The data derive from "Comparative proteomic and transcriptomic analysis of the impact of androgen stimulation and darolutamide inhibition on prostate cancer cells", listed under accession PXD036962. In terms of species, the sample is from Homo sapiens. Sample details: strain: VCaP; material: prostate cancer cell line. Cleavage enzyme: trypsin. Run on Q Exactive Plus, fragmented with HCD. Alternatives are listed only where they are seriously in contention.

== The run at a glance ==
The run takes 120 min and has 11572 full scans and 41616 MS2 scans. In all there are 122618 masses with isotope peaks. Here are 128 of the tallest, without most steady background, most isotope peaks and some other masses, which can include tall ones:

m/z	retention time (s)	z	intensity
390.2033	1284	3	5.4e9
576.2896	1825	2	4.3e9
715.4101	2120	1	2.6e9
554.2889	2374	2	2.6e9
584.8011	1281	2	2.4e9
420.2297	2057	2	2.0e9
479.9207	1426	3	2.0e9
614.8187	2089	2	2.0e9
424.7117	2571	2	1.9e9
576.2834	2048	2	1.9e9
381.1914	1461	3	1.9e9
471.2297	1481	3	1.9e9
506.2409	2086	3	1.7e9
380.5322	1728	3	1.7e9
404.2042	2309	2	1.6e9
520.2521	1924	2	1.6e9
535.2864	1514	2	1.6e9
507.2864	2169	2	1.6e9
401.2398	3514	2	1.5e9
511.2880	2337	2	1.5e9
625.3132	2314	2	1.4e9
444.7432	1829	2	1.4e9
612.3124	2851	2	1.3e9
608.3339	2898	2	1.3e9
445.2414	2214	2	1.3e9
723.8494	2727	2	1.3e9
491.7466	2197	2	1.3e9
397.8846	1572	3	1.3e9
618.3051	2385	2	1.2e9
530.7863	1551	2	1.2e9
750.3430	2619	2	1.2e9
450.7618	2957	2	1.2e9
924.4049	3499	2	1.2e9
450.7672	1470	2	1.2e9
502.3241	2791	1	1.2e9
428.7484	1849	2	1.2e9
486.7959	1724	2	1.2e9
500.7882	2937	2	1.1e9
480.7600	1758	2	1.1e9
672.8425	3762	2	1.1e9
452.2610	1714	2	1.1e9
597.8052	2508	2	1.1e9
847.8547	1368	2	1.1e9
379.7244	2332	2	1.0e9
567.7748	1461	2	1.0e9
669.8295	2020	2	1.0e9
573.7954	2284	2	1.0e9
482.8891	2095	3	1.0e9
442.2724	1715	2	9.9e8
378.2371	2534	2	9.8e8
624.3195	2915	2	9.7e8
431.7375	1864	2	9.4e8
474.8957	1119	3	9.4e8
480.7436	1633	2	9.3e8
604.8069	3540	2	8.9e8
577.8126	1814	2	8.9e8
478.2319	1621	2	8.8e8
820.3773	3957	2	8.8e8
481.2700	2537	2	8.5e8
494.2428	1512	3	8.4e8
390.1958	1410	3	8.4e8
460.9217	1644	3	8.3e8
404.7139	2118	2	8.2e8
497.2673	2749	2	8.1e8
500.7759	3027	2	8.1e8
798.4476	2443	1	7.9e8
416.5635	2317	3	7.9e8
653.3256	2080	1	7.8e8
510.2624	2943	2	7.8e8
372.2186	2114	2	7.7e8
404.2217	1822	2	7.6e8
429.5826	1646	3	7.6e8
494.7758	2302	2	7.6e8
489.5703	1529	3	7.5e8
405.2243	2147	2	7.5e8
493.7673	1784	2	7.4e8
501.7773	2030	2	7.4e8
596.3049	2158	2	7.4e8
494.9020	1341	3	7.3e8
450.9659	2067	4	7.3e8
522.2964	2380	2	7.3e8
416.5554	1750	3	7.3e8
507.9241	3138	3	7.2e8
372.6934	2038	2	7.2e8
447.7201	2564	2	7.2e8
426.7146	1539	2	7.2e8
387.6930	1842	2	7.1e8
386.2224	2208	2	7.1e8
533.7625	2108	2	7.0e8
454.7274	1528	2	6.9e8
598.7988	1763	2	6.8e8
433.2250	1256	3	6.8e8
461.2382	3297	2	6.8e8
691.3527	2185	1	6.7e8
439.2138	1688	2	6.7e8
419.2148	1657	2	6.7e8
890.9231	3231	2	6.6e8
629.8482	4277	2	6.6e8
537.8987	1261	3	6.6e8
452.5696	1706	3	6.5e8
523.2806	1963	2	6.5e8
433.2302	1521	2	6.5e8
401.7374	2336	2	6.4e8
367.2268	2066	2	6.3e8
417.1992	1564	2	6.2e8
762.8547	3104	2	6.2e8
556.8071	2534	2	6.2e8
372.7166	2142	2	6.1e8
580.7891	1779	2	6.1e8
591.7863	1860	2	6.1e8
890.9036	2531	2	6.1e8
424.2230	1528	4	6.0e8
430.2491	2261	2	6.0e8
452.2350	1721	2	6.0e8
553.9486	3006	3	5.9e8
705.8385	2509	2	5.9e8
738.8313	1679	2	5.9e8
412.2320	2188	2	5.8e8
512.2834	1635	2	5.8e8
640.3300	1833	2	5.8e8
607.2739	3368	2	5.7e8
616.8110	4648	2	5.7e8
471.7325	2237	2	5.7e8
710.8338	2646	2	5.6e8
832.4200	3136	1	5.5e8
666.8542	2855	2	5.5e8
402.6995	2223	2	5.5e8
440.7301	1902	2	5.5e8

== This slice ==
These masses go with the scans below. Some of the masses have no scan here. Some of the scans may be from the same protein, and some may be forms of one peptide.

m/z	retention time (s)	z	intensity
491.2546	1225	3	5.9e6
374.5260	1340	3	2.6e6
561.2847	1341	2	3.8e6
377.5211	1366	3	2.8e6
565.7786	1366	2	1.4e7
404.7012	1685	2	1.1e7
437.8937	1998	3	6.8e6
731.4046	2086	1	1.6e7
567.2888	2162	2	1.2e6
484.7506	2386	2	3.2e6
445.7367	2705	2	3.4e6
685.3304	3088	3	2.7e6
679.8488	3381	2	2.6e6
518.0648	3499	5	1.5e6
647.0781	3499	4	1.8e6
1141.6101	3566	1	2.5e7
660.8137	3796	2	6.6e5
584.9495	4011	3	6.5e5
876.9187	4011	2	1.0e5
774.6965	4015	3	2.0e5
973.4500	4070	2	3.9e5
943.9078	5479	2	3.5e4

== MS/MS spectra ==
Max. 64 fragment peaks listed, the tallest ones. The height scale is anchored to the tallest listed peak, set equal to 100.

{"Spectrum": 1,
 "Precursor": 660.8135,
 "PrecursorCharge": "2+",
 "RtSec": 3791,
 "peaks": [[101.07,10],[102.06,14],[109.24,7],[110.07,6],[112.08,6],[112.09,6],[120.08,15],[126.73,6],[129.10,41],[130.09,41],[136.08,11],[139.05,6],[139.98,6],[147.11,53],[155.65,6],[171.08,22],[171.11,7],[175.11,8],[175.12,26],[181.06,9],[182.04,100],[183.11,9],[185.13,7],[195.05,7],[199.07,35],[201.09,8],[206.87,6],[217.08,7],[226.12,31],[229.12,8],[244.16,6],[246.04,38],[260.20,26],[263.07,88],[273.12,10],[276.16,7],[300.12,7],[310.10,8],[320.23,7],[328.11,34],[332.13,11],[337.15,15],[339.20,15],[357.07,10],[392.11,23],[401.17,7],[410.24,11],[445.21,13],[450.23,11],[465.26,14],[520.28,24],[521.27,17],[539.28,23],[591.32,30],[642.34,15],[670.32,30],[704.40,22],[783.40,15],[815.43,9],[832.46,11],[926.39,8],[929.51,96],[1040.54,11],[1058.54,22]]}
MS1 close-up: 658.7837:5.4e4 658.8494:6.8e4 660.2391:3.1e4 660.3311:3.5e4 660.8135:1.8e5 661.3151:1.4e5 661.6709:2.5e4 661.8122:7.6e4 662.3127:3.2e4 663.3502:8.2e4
Possible peptides:
* DM[Oxidation]EPQLAEMIK, 99%
From: Nesprin-2 (SYNE2, Q8WXH0)
Peak annotations: 147.11: y_1, 260.20: y_2, 520.28: y_4, 591.32: y_5, 704.40: y_6, 832.46: y_7, 929.51: y_8, 465.26: y_8++, 1058.54: y_9, 263.07: b_2, 392.11: b_3, 129.10: y_1-H2O, 130.09: y_1-NH3, 815.43: y_7-NH3, 1040.54: y_9-H2O, 521.27: y_9-NH3++, 199.07: b_2-CH4SO, 328.11: b_3-CH4SO, 332.13: AEM internal, 339.20: PQL internal, 410.24: PQLA internal, 445.21: LAEM internal, 539.28: PQLAE internal, 670.32: PQLAEM internal, 101.07: immonium Q, 102.06: immonium E

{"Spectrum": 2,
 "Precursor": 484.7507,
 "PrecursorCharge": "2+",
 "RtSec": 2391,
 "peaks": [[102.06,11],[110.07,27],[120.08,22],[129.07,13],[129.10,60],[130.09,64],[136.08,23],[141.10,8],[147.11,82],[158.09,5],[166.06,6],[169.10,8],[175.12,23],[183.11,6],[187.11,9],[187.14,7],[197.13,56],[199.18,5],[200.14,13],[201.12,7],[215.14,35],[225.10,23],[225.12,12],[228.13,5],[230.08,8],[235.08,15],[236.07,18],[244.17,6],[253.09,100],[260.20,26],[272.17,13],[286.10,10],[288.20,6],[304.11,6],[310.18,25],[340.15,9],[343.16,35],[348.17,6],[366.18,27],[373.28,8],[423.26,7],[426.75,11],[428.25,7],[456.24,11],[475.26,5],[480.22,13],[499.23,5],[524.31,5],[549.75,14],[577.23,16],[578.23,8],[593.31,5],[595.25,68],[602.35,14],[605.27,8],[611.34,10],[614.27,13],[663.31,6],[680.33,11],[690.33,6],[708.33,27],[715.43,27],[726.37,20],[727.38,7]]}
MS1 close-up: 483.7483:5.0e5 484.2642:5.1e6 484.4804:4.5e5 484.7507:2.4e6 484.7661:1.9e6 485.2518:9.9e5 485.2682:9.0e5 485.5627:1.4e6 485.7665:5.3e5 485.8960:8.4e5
Possible peptides:
* EIDSTLYK, 99%
From: Baculoviral IAP repeat-containing protein 2 (BIRC2, Q13490)
Peak annotations: 147.11: y_1, 310.18: y_2, 423.26: y_3, 524.31: y_4, 611.34: y_5, 726.37: y_6, 129.10: y_1-H2O, 130.09: y_1-NH3, 225.12: b_2-H2O, 340.15: b_3-H2O, 102.06: a_1, 215.14: a_2, 286.10: DST-H2O internal, 304.11: DST internal, 136.08: immonium Y

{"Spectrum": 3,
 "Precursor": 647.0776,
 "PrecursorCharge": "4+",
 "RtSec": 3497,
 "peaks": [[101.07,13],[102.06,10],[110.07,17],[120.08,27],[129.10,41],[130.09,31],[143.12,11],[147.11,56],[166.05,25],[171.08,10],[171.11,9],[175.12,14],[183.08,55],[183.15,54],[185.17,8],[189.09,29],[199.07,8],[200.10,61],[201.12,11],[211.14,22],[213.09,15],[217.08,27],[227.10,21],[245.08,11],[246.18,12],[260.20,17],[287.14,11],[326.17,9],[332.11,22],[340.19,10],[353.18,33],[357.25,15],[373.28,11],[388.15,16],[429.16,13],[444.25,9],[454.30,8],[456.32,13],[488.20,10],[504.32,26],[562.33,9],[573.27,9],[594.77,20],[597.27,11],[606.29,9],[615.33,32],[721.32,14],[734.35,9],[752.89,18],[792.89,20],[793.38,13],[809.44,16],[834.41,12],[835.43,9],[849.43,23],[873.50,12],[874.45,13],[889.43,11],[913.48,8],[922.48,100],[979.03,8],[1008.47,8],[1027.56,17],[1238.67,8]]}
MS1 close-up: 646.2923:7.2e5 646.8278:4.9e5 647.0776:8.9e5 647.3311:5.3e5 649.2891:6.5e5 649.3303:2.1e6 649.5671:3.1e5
Possible peptides:
* AQSEDPLPELHEDLHNEKELIK isolated at M+1, 99%
From: Nesprin-2 (SYNE2, Q8WXH0)
Peak annotations: 147.11: y_1, 260.20: y_2, 373.28: y_3, 873.50: y_7, 562.33: y_9++, 1238.67: y_10, 752.89: y_12++, 809.44: y_13++, 922.48: y_15++, 615.33: y_15+++, 979.03: y_16++, 1027.56: y_17++, 200.10: b_2, 287.14: b_3, 129.10: y_1-H2O, 130.09: y_1-NH3, 913.48: y_15-H2O++, 183.08: b_2-NH3, 326.17: DPL internal, 332.11: SED internal, 340.19: LPE internal, 429.16: SEDP internal, 606.29: PELHE internal, 721.32: PELHED internal, 101.07: immonium Q, 102.06: immonium E, 110.07: immonium H

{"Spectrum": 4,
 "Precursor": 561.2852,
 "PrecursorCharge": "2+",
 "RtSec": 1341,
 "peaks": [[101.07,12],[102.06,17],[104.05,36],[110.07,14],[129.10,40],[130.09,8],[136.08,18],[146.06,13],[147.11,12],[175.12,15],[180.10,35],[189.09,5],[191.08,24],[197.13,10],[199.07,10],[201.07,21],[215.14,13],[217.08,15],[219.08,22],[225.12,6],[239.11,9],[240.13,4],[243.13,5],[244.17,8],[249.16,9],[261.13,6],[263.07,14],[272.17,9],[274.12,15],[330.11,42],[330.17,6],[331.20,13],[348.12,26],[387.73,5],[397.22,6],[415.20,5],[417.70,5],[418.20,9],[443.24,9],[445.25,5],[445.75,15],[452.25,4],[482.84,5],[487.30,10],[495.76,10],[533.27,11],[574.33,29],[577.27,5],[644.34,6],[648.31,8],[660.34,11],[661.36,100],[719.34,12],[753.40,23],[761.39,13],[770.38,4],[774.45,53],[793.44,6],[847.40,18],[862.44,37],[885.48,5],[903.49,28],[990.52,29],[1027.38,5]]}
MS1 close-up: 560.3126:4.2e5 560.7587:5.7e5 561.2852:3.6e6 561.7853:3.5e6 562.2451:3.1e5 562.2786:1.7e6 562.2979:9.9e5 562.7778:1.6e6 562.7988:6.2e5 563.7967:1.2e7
Possible peptides:
* MSELSSSRPK, 99%
From: Helicase-like transcription factor (HLTF, Q14527)
Peak annotations: 147.11: y_1, 244.17: y_2, 487.30: y_4, 574.33: y_5, 661.36: y_6, 774.45: y_7, 387.73: y_7++, 903.49: y_8, 452.25: y_8++, 990.52: y_9, 495.76: y_9++, 219.08: b_2, 348.12: b_3, 129.10: y_1-H2O, 130.09: y_1-NH3, 644.34: y_6-NH3, 885.48: y_8-H2O, 443.24: y_8-H2O++, 201.07: b_2-H2O, 330.11: b_3-H2O, 191.08: a_2, 189.09: SE-CO internal, 199.07: SE-H2O internal, 215.14: EL-CO internal, 217.08: SE internal, 225.12: EL-H2O internal, 243.13: EL internal, 330.17: SEL internal, 418.20: SSSR internal, 102.06: immonium E, 104.05: immonium M

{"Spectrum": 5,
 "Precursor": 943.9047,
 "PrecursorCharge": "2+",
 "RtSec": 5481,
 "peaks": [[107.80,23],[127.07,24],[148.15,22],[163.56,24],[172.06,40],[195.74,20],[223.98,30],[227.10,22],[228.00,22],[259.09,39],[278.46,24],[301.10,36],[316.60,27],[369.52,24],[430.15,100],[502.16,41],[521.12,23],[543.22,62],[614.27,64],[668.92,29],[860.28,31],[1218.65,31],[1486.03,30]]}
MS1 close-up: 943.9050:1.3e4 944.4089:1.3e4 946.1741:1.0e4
Possible peptides: unidentified

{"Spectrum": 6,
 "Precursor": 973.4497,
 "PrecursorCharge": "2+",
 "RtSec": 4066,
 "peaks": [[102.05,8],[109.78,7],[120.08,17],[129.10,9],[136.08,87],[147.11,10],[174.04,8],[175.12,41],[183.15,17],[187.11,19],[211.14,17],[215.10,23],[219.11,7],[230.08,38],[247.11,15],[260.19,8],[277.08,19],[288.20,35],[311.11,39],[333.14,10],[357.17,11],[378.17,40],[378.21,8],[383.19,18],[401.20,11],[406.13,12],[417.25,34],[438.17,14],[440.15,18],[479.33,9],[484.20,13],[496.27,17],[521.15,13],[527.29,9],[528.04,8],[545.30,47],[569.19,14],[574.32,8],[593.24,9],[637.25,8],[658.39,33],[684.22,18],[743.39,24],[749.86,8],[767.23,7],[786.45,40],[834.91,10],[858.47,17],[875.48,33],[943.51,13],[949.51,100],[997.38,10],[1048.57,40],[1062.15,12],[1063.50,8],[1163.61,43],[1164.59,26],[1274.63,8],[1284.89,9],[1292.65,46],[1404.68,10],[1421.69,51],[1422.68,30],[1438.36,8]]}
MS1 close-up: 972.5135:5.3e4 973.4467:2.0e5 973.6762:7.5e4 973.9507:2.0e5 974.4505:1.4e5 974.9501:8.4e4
Possible peptides:
* DVYM[Oxidation]EEDVYQLQELR, 99%
From: Microtubule cross-linking factor 2 (MTCL2, O94964)
Peak annotations: 175.12: y_1, 288.20: y_2, 417.25: y_3, 545.30: y_4, 658.39: y_5, 786.45: y_6, 949.51: y_7, 1048.57: y_8, 1163.61: y_9, 1292.65: y_10, 1421.69: y_11, 215.10: b_2, 378.17: b_3, 997.38: b_8, 527.29: y_4-H2O, 1274.63: y_10-H2O, 1404.68: y_11-NH3, 187.11: a_2, 277.08: M[Oxidation]E internal, 311.11: YM[Oxidation] internal, 406.13: M[Oxidation]EE internal, 440.15: YM[Oxidation]E internal, 521.15: M[Oxidation]EED internal, 569.19: YM[Oxidation]EE internal, 102.05: immonium E, 136.08: immonium Y

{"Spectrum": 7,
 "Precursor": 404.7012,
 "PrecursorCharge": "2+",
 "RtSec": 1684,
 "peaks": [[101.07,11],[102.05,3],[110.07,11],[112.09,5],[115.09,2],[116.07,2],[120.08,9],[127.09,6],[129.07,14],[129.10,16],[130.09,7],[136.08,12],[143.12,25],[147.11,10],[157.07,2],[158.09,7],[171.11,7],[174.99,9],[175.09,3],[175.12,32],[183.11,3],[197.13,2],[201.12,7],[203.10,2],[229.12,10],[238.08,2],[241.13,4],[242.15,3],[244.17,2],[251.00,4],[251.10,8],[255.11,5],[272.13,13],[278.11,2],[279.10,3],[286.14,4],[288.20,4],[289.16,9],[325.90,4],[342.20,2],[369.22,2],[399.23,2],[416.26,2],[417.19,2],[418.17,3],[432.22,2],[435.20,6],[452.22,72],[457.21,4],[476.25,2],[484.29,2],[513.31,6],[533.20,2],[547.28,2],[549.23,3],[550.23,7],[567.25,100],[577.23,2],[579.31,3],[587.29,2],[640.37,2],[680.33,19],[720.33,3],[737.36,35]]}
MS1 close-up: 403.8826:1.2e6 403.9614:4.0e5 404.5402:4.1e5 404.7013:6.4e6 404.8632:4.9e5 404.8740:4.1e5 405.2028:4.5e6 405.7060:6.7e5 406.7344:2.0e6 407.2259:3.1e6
Possible peptides:
* AGLDYNR, 99%
From: Nesprin-2 (SYNE2, Q8WXH0)
Peak annotations: 175.12: y_1, 289.16: y_2, 452.22: y_3, 567.25: y_4, 680.33: y_5, 737.36: y_6, 129.07: b_2, 242.15: b_3, 158.09: y_1-NH3, 272.13: y_2-NH3, 435.20: y_3-NH3, 550.23: y_4-NH3, 720.33: y_6-NH3, 101.07: a_2, 143.12: GL-CO internal, 171.11: GL internal, 201.12: LD-CO internal, 229.12: LD internal, 251.10: DY-CO internal, 278.11: YN internal, 279.10: DY internal, 286.14: GLD internal, 112.09: immonium R-NH3, 136.08: immonium Y

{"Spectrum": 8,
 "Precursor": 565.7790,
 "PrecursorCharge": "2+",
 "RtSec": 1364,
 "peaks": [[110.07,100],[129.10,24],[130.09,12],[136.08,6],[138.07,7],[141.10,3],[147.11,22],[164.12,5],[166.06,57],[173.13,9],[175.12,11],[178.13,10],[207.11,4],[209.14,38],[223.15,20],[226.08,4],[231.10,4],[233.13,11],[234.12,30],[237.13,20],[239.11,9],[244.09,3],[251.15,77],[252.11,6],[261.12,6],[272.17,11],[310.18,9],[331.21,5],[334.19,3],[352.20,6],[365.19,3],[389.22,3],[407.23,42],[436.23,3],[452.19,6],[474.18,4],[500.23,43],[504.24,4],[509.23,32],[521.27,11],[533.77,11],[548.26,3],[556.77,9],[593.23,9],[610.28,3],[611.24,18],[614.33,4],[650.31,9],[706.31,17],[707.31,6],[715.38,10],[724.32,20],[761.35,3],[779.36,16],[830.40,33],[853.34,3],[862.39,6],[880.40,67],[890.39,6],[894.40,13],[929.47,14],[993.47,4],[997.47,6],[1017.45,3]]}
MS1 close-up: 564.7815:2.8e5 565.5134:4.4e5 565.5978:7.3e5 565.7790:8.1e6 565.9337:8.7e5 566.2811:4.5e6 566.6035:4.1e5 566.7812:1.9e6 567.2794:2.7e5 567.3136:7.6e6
Possible peptides:
* IHTEENPYK, 99%
From: Zinc finger protein 761 (ZNF761, Q86XN6) (or a close relative)
Peak annotations: 147.11: y_1, 310.18: y_2, 407.23: y_3, 521.27: y_4, 650.31: y_5, 779.36: y_6, 880.40: y_7, 1017.45: y_8, 509.23: y_8++, 251.15: b_2, 352.20: b_3, 610.28: b_5, 724.32: b_6, 129.10: y_1-H2O, 130.09: y_1-NH3, 389.22: y_3-H2O, 504.24: y_4-NH3, 761.35: y_6-H2O, 862.39: y_7-H2O, 500.23: y_8-H2O++, 334.19: b_3-H2O, 706.31: b_6-H2O, 223.15: a_2, 556.77: parent-H2O++, 226.08: EN-H2O internal, 231.10: TE internal, 233.13: PY-CO internal, 239.11: HT internal, 244.09: EN internal, 261.12: PY internal, 474.18: TEEN internal, 110.07: immonium H, 136.08: immonium Y

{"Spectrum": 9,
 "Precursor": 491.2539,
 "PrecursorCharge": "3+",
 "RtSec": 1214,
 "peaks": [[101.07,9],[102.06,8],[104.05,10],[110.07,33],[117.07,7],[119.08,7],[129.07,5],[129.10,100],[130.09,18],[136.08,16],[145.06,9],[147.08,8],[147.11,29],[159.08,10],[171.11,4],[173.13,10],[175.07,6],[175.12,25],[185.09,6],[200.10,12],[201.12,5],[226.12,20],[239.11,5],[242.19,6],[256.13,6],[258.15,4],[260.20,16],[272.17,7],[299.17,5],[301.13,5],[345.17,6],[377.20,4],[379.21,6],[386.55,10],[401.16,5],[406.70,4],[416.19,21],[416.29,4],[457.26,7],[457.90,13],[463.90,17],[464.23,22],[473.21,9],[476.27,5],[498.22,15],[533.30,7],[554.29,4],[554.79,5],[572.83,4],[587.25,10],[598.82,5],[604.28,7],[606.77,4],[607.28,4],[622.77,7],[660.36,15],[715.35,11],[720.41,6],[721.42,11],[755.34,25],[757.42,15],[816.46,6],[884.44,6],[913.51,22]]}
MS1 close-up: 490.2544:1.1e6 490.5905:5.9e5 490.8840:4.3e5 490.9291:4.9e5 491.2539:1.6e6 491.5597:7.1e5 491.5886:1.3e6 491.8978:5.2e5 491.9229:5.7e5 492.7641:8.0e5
Possible peptides:
* RSGN[Deamidated]GNKPPSTDLK, 90%
From: Ras-related protein Rab-13 (RAB13, P51153)
Peak annotations: 147.11: y_1, 260.20: y_2, 476.27: y_4, 660.36: y_6, 379.21: y_7++, 416.19: b_4, 473.21: b_5, 587.25: b_6, 715.35: b_7, 406.70: b_8++, 129.10: y_1-H2O, 130.09: y_1-NH3, 242.19: y_2-H2O, 401.16: PSTD internal, 498.22: PPSTD internal

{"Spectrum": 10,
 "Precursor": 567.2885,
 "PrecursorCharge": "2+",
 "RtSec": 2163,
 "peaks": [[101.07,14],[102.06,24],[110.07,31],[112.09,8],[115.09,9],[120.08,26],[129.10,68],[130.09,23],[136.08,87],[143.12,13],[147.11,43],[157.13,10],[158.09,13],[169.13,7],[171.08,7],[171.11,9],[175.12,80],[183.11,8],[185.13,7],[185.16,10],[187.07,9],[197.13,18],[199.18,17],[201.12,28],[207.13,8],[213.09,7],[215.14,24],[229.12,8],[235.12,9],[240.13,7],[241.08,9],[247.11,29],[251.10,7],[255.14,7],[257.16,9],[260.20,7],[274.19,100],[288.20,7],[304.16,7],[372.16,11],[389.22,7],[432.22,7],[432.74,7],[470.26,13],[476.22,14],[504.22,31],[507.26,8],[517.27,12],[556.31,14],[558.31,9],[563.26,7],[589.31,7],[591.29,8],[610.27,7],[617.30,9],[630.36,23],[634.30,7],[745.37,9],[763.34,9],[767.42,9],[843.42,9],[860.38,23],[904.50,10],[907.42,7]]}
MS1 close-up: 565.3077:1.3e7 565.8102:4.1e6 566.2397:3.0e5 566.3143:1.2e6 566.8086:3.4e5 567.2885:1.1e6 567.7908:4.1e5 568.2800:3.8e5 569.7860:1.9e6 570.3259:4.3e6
Possible peptides:
* [Gln->pyro-Glu]-QASPHLQDVR, 99%
From: Nesprin-4 (SYNE4, Q8N205)
Peak annotations: 175.12: y_1, 274.19: y_2, 389.22: y_3, 517.27: y_4, 630.36: y_5, 767.42: y_6, 432.74: y_7++, 504.22: b_5, 617.30: b_6, 745.37: b_7, 860.38: b_8, 158.09: y_1-NH3, 257.16: y_2-NH3, 476.22: a_5, 589.31: a_6, 101.07: immonium Q, 110.07: immonium H, 112.09: immonium R-NH3

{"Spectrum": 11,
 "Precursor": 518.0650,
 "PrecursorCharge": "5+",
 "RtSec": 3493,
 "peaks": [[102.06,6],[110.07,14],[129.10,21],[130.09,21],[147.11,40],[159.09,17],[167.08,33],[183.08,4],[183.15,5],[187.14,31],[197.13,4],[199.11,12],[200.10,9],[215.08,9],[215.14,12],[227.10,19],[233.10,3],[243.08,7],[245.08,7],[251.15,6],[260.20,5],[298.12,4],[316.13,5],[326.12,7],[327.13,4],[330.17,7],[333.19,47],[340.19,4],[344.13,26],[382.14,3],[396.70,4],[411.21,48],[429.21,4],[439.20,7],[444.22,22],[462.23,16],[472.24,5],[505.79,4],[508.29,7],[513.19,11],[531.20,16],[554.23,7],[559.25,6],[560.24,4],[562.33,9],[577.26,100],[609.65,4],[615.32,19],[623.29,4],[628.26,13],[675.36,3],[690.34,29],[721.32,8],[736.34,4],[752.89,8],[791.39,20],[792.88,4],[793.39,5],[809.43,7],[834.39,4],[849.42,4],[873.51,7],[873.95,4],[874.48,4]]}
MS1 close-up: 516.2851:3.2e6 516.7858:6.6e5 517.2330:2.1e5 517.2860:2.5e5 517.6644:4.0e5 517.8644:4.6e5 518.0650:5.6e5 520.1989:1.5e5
Possible peptides:
* AQSEDPLPELHEDLHNEKELIK isolated at M+2, 99%
From: Nesprin-2 (SYNE2, Q8WXH0)
Peak annotations: 147.11: y_1, 260.20: y_2, 187.14: y_3++, 873.51: y_7, 505.79: y_8++, 562.33: y_9++, 752.89: y_12++, 809.43: y_13++, 873.95: y_14++, 615.32: y_15+++, 200.10: b_2, 531.20: b_5, 628.26: b_6, 129.10: y_1-H2O, 130.09: y_1-NH3, 675.36: y_11-H2O++, 183.08: b_2-NH3, 513.19: b_5-H2O, 340.19: LPE internal, 382.14: HED internal, 721.32: PELHED internal, 102.06: immonium E, 110.07: immonium H

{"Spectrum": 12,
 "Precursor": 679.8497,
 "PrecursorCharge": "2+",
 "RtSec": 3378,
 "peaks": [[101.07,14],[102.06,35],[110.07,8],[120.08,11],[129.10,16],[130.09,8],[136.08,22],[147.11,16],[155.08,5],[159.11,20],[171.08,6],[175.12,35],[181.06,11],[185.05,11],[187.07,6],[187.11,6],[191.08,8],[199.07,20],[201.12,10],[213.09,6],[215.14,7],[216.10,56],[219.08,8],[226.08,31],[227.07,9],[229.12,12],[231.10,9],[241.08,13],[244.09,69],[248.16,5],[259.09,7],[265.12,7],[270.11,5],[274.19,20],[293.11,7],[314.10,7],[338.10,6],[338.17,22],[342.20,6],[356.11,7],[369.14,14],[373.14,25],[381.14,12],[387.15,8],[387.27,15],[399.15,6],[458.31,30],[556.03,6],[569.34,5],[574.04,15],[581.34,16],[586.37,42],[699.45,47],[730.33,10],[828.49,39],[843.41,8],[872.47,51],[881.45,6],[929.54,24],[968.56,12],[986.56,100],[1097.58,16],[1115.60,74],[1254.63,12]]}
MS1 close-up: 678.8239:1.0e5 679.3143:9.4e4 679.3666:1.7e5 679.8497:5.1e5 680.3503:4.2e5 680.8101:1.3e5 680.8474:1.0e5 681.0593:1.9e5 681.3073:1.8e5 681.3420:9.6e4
Possible peptides:
* NEEGTELQAIVR, 99%
From: Choline transporter-like protein 3 (SLC44A3, Q8N4M1)
Peak annotations: 175.12: y_1, 274.19: y_2, 387.27: y_3, 458.31: y_4, 586.37: y_5, 699.45: y_6, 828.49: y_7, 929.54: y_8, 986.56: y_9, 1115.60: y_10, 244.09: b_2, 373.14: b_3, 569.34: y_5-NH3, 968.56: y_9-H2O, 1097.58: y_10-H2O, 226.08: b_2-H2O, 227.07: b_2-NH3, 356.11: b_3-NH3, 216.10: a_2, 187.07: EG internal, 213.09: TE-H2O internal, 231.10: TE internal, 241.08: EE-H2O internal, 259.09: EE internal, 101.07: immonium Q, 102.06: immonium E

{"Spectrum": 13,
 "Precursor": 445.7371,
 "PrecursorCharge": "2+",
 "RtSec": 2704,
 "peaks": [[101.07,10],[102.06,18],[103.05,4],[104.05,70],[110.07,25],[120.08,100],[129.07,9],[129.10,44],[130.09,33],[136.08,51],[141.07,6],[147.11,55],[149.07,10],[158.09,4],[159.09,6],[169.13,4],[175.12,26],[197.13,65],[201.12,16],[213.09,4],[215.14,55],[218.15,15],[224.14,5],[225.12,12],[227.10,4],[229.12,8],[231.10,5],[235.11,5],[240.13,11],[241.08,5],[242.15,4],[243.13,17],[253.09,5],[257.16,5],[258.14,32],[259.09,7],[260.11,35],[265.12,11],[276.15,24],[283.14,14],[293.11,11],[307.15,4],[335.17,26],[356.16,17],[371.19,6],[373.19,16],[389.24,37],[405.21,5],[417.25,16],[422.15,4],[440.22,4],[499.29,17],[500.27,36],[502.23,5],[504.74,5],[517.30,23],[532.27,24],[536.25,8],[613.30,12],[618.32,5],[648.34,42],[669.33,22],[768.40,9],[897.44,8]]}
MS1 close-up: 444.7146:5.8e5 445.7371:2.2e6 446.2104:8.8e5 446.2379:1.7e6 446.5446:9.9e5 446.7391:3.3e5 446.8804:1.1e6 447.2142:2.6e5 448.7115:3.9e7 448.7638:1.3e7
Possible peptides:
* ELMQLEK, 98%
From: Nesprin-2 (SYNE2, Q8WXH0)
Peak annotations: 147.11: y_1, 276.15: y_2, 389.24: y_3, 517.30: y_4, 648.34: y_5, 243.13: b_2, 502.23: b_4, 129.10: y_1-H2O, 130.09: y_1-NH3, 258.14: y_2-H2O, 499.29: y_4-H2O, 500.27: y_4-NH3, 225.12: b_2-H2O, 356.16: b_3-H2O, 102.06: a_1, 215.14: a_2, 242.15: QL internal, 260.11: MQ internal, 371.19: QLE internal, 373.19: LMQ internal, 101.07: immonium Q, 104.05: immonium M
Probably co-isolated: FYEEVHDLER (3+, m/z 446.21): 175.12: y_1, 417.25: y_3, 532.27: y_4, 669.33: y_5, 768.40: y_6, 897.44: y_7

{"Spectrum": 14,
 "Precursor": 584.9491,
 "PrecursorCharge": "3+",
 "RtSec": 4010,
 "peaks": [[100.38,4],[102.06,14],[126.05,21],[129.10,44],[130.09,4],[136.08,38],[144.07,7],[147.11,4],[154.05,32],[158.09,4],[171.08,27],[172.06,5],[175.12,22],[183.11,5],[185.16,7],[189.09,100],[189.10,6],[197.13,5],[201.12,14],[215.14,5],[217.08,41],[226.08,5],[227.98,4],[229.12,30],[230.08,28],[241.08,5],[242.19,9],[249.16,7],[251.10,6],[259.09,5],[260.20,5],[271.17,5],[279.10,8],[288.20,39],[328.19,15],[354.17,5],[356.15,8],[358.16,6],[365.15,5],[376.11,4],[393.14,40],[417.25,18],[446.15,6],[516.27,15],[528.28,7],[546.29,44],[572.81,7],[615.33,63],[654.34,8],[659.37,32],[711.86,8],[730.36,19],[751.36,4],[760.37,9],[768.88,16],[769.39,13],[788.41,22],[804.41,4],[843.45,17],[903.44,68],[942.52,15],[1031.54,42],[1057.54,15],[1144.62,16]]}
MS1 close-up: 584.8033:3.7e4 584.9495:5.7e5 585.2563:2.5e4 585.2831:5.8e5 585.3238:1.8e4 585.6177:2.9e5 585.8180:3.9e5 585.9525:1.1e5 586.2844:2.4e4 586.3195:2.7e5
Possible peptides:
* SENDYLKDEIEELR, 99%
From: Microtubule cross-linking factor 2 (MTCL2, O94964)
Peak annotations: 175.12: y_1, 288.20: y_2, 417.25: y_3, 546.29: y_4, 659.37: y_5, 788.41: y_6, 903.44: y_7, 1031.54: y_8, 516.27: y_8++, 1144.62: y_9, 572.81: y_9++, 654.34: y_10++, 711.86: y_11++, 768.88: y_12++, 217.08: b_2, 446.15: b_4, 158.09: y_1-NH3, 271.17: y_2-NH3, 528.28: y_4-H2O, 760.37: y_12-NH3++, 189.09: a_2, 230.08: ND internal, 241.08: EE-H2O internal, 242.19: LK internal, 251.10: DY-CO internal, 259.09: EE internal, 279.10: DY internal, 358.16: DEI internal, 393.14: NDY internal, 102.06: immonium E, 136.08: immonium Y
Probably co-isolated: IDVLDPEELK (2+, m/z 585.82): 147.11: y_1, 229.12: b_2, 260.20: y_2, 328.19: b_3, 615.33: y_5, 730.36: y_6, 843.45: y_7, 942.52: y_8, 1057.54: y_9

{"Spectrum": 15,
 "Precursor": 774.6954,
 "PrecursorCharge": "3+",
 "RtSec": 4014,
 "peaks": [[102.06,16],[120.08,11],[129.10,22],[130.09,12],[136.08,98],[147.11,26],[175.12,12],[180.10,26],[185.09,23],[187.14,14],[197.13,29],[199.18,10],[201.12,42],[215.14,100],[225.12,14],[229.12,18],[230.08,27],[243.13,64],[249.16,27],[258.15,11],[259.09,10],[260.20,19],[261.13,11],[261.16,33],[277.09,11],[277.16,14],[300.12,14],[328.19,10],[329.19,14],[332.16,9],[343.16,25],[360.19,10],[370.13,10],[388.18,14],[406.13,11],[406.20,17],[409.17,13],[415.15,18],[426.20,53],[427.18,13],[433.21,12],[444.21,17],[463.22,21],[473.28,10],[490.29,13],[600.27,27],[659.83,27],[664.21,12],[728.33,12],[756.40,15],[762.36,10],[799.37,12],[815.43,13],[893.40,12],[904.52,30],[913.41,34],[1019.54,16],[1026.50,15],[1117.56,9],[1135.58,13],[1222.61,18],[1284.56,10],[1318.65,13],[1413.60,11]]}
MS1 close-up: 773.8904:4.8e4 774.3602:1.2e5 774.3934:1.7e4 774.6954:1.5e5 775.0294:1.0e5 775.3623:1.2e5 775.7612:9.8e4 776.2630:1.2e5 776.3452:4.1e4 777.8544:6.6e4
Possible peptides:
* ELYLLM[Oxidation]EEEEINAQHSDNK isolated at M+1, 99%
From: Microtubule cross-linking factor 2 (MTCL2, O94964)
Peak annotations: 147.11: y_1, 261.16: y_2, 463.22: y_4, 600.27: y_5, 728.33: y_6, 799.37: y_7, 913.41: y_8, 1026.50: y_9, 1284.56: y_11, 1413.60: y_12, 243.13: b_2, 406.20: b_3, 129.10: y_1-H2O, 130.09: y_1-NH3, 893.40: y_15-NH3++, 225.12: b_2-H2O, 388.18: b_3-H2O, 102.06: a_1, 215.14: a_2, 230.08: DN internal, 249.16: LY-CO internal, 259.09: EE internal, 277.09: M[Oxidation]E internal, 277.16: LY internal, 406.13: M[Oxidation]EE internal, 136.08: immonium Y

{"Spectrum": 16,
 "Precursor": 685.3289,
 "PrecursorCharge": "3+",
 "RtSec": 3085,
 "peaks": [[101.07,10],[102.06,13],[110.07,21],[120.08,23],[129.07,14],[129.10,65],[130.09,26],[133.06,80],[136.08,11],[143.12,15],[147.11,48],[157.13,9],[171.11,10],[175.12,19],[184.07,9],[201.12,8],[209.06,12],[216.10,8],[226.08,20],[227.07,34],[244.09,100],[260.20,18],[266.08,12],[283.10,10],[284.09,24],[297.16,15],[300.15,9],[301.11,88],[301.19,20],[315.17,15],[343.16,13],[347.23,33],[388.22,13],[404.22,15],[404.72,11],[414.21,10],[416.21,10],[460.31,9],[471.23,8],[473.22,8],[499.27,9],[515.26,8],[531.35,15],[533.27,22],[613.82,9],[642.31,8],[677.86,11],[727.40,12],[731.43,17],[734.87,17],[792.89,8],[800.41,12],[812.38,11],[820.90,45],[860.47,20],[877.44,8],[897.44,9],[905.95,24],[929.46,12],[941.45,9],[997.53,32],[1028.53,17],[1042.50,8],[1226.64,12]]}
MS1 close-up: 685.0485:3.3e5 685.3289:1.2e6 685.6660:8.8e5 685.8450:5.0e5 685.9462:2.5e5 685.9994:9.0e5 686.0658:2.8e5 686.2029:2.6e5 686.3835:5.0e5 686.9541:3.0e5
Possible peptides:
* DQGLGDNGATQHEAEALSLK, 99%
From: Nesprin-2 (SYNE2, Q8WXH0)
Peak annotations: 147.11: y_1, 260.20: y_2, 347.23: y_3, 460.31: y_4, 531.35: y_5, 731.43: y_7, 860.47: y_8, 997.53: y_9, 499.27: y_9++, 1226.64: y_11, 613.82: y_11++, 734.87: y_14++, 820.90: y_16++, 877.44: y_17++, 905.95: y_18++, 244.09: b_2, 301.11: b_3, 129.10: y_1-H2O, 130.09: y_1-NH3, 812.38: y_16-NH3++, 897.44: y_18-NH3++, 226.08: b_2-H2O, 227.07: b_2-NH3, 283.10: b_3-H2O, 284.09: b_3-NH3, 216.10: a_2, 129.07: GA internal, 143.12: GL-CO internal, 171.11: GL internal, 201.12: LS internal, 343.16: GLGD internal, 101.07: immonium Q, 102.06: immonium E, 110.07: immonium H

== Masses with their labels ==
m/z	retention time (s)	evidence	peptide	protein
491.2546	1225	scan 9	RSGN[Deamidated]GNKPPSTDLK	RAB13
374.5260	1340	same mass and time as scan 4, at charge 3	MSELSSSRPK	HLTF
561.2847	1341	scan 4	MSELSSSRPK	HLTF
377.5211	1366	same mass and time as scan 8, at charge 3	IHTEENPYK	ZNF761 (or a close relative)
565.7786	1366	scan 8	IHTEENPYK	ZNF761 (or a close relative)
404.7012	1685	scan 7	AGLDYNR	SYNE2
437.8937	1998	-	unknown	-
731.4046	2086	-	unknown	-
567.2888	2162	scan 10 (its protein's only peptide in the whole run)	[Gln->pyro-Glu]-QASPHLQDVR	SYNE4 (rests on one peptide)
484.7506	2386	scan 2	EIDSTLYK	BIRC2
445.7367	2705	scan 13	ELMQLEK	SYNE2
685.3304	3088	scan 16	DQGLGDNGATQHEAEALSLK	SYNE2
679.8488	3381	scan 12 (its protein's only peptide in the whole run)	NEEGTELQAIVR	SLC44A3 (rests on one peptide)
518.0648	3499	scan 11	AQSEDPLPELHEDLHNEKELIK isolated at M+2	SYNE2
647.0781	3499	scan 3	AQSEDPLPELHEDLHNEKELIK isolated at M+1	SYNE2
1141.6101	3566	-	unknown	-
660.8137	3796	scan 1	DM[Oxidation]EPQLAEMIK	SYNE2
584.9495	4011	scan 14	SENDYLKDEIEELR	MTCL2
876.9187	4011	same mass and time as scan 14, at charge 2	SENDYLKDEIEELR	MTCL2
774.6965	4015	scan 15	ELYLLM[Oxidation]EEEEINAQHSDNK isolated at M+1	MTCL2
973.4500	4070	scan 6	DVYM[Oxidation]EEDVYQLQELR	MTCL2
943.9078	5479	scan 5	unknown	-

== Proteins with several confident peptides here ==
- Scans 1, 3, 7, 11, 13 and 16: 5 peptides of Nesprin-2 (SYNE2, Q8WXH0). These scans cover residues 4299-4318, 4630-4636, 5793-5803, 5831-5852 and 6705-6711 of its 6885 residues.
- Scans 6, 14 and 15: 3 peptides of Microtubule cross-linking factor 2 (MTCL2, O94964). These scans cover residues 223-236, 244-258 and 944-962 of its 1661 residues.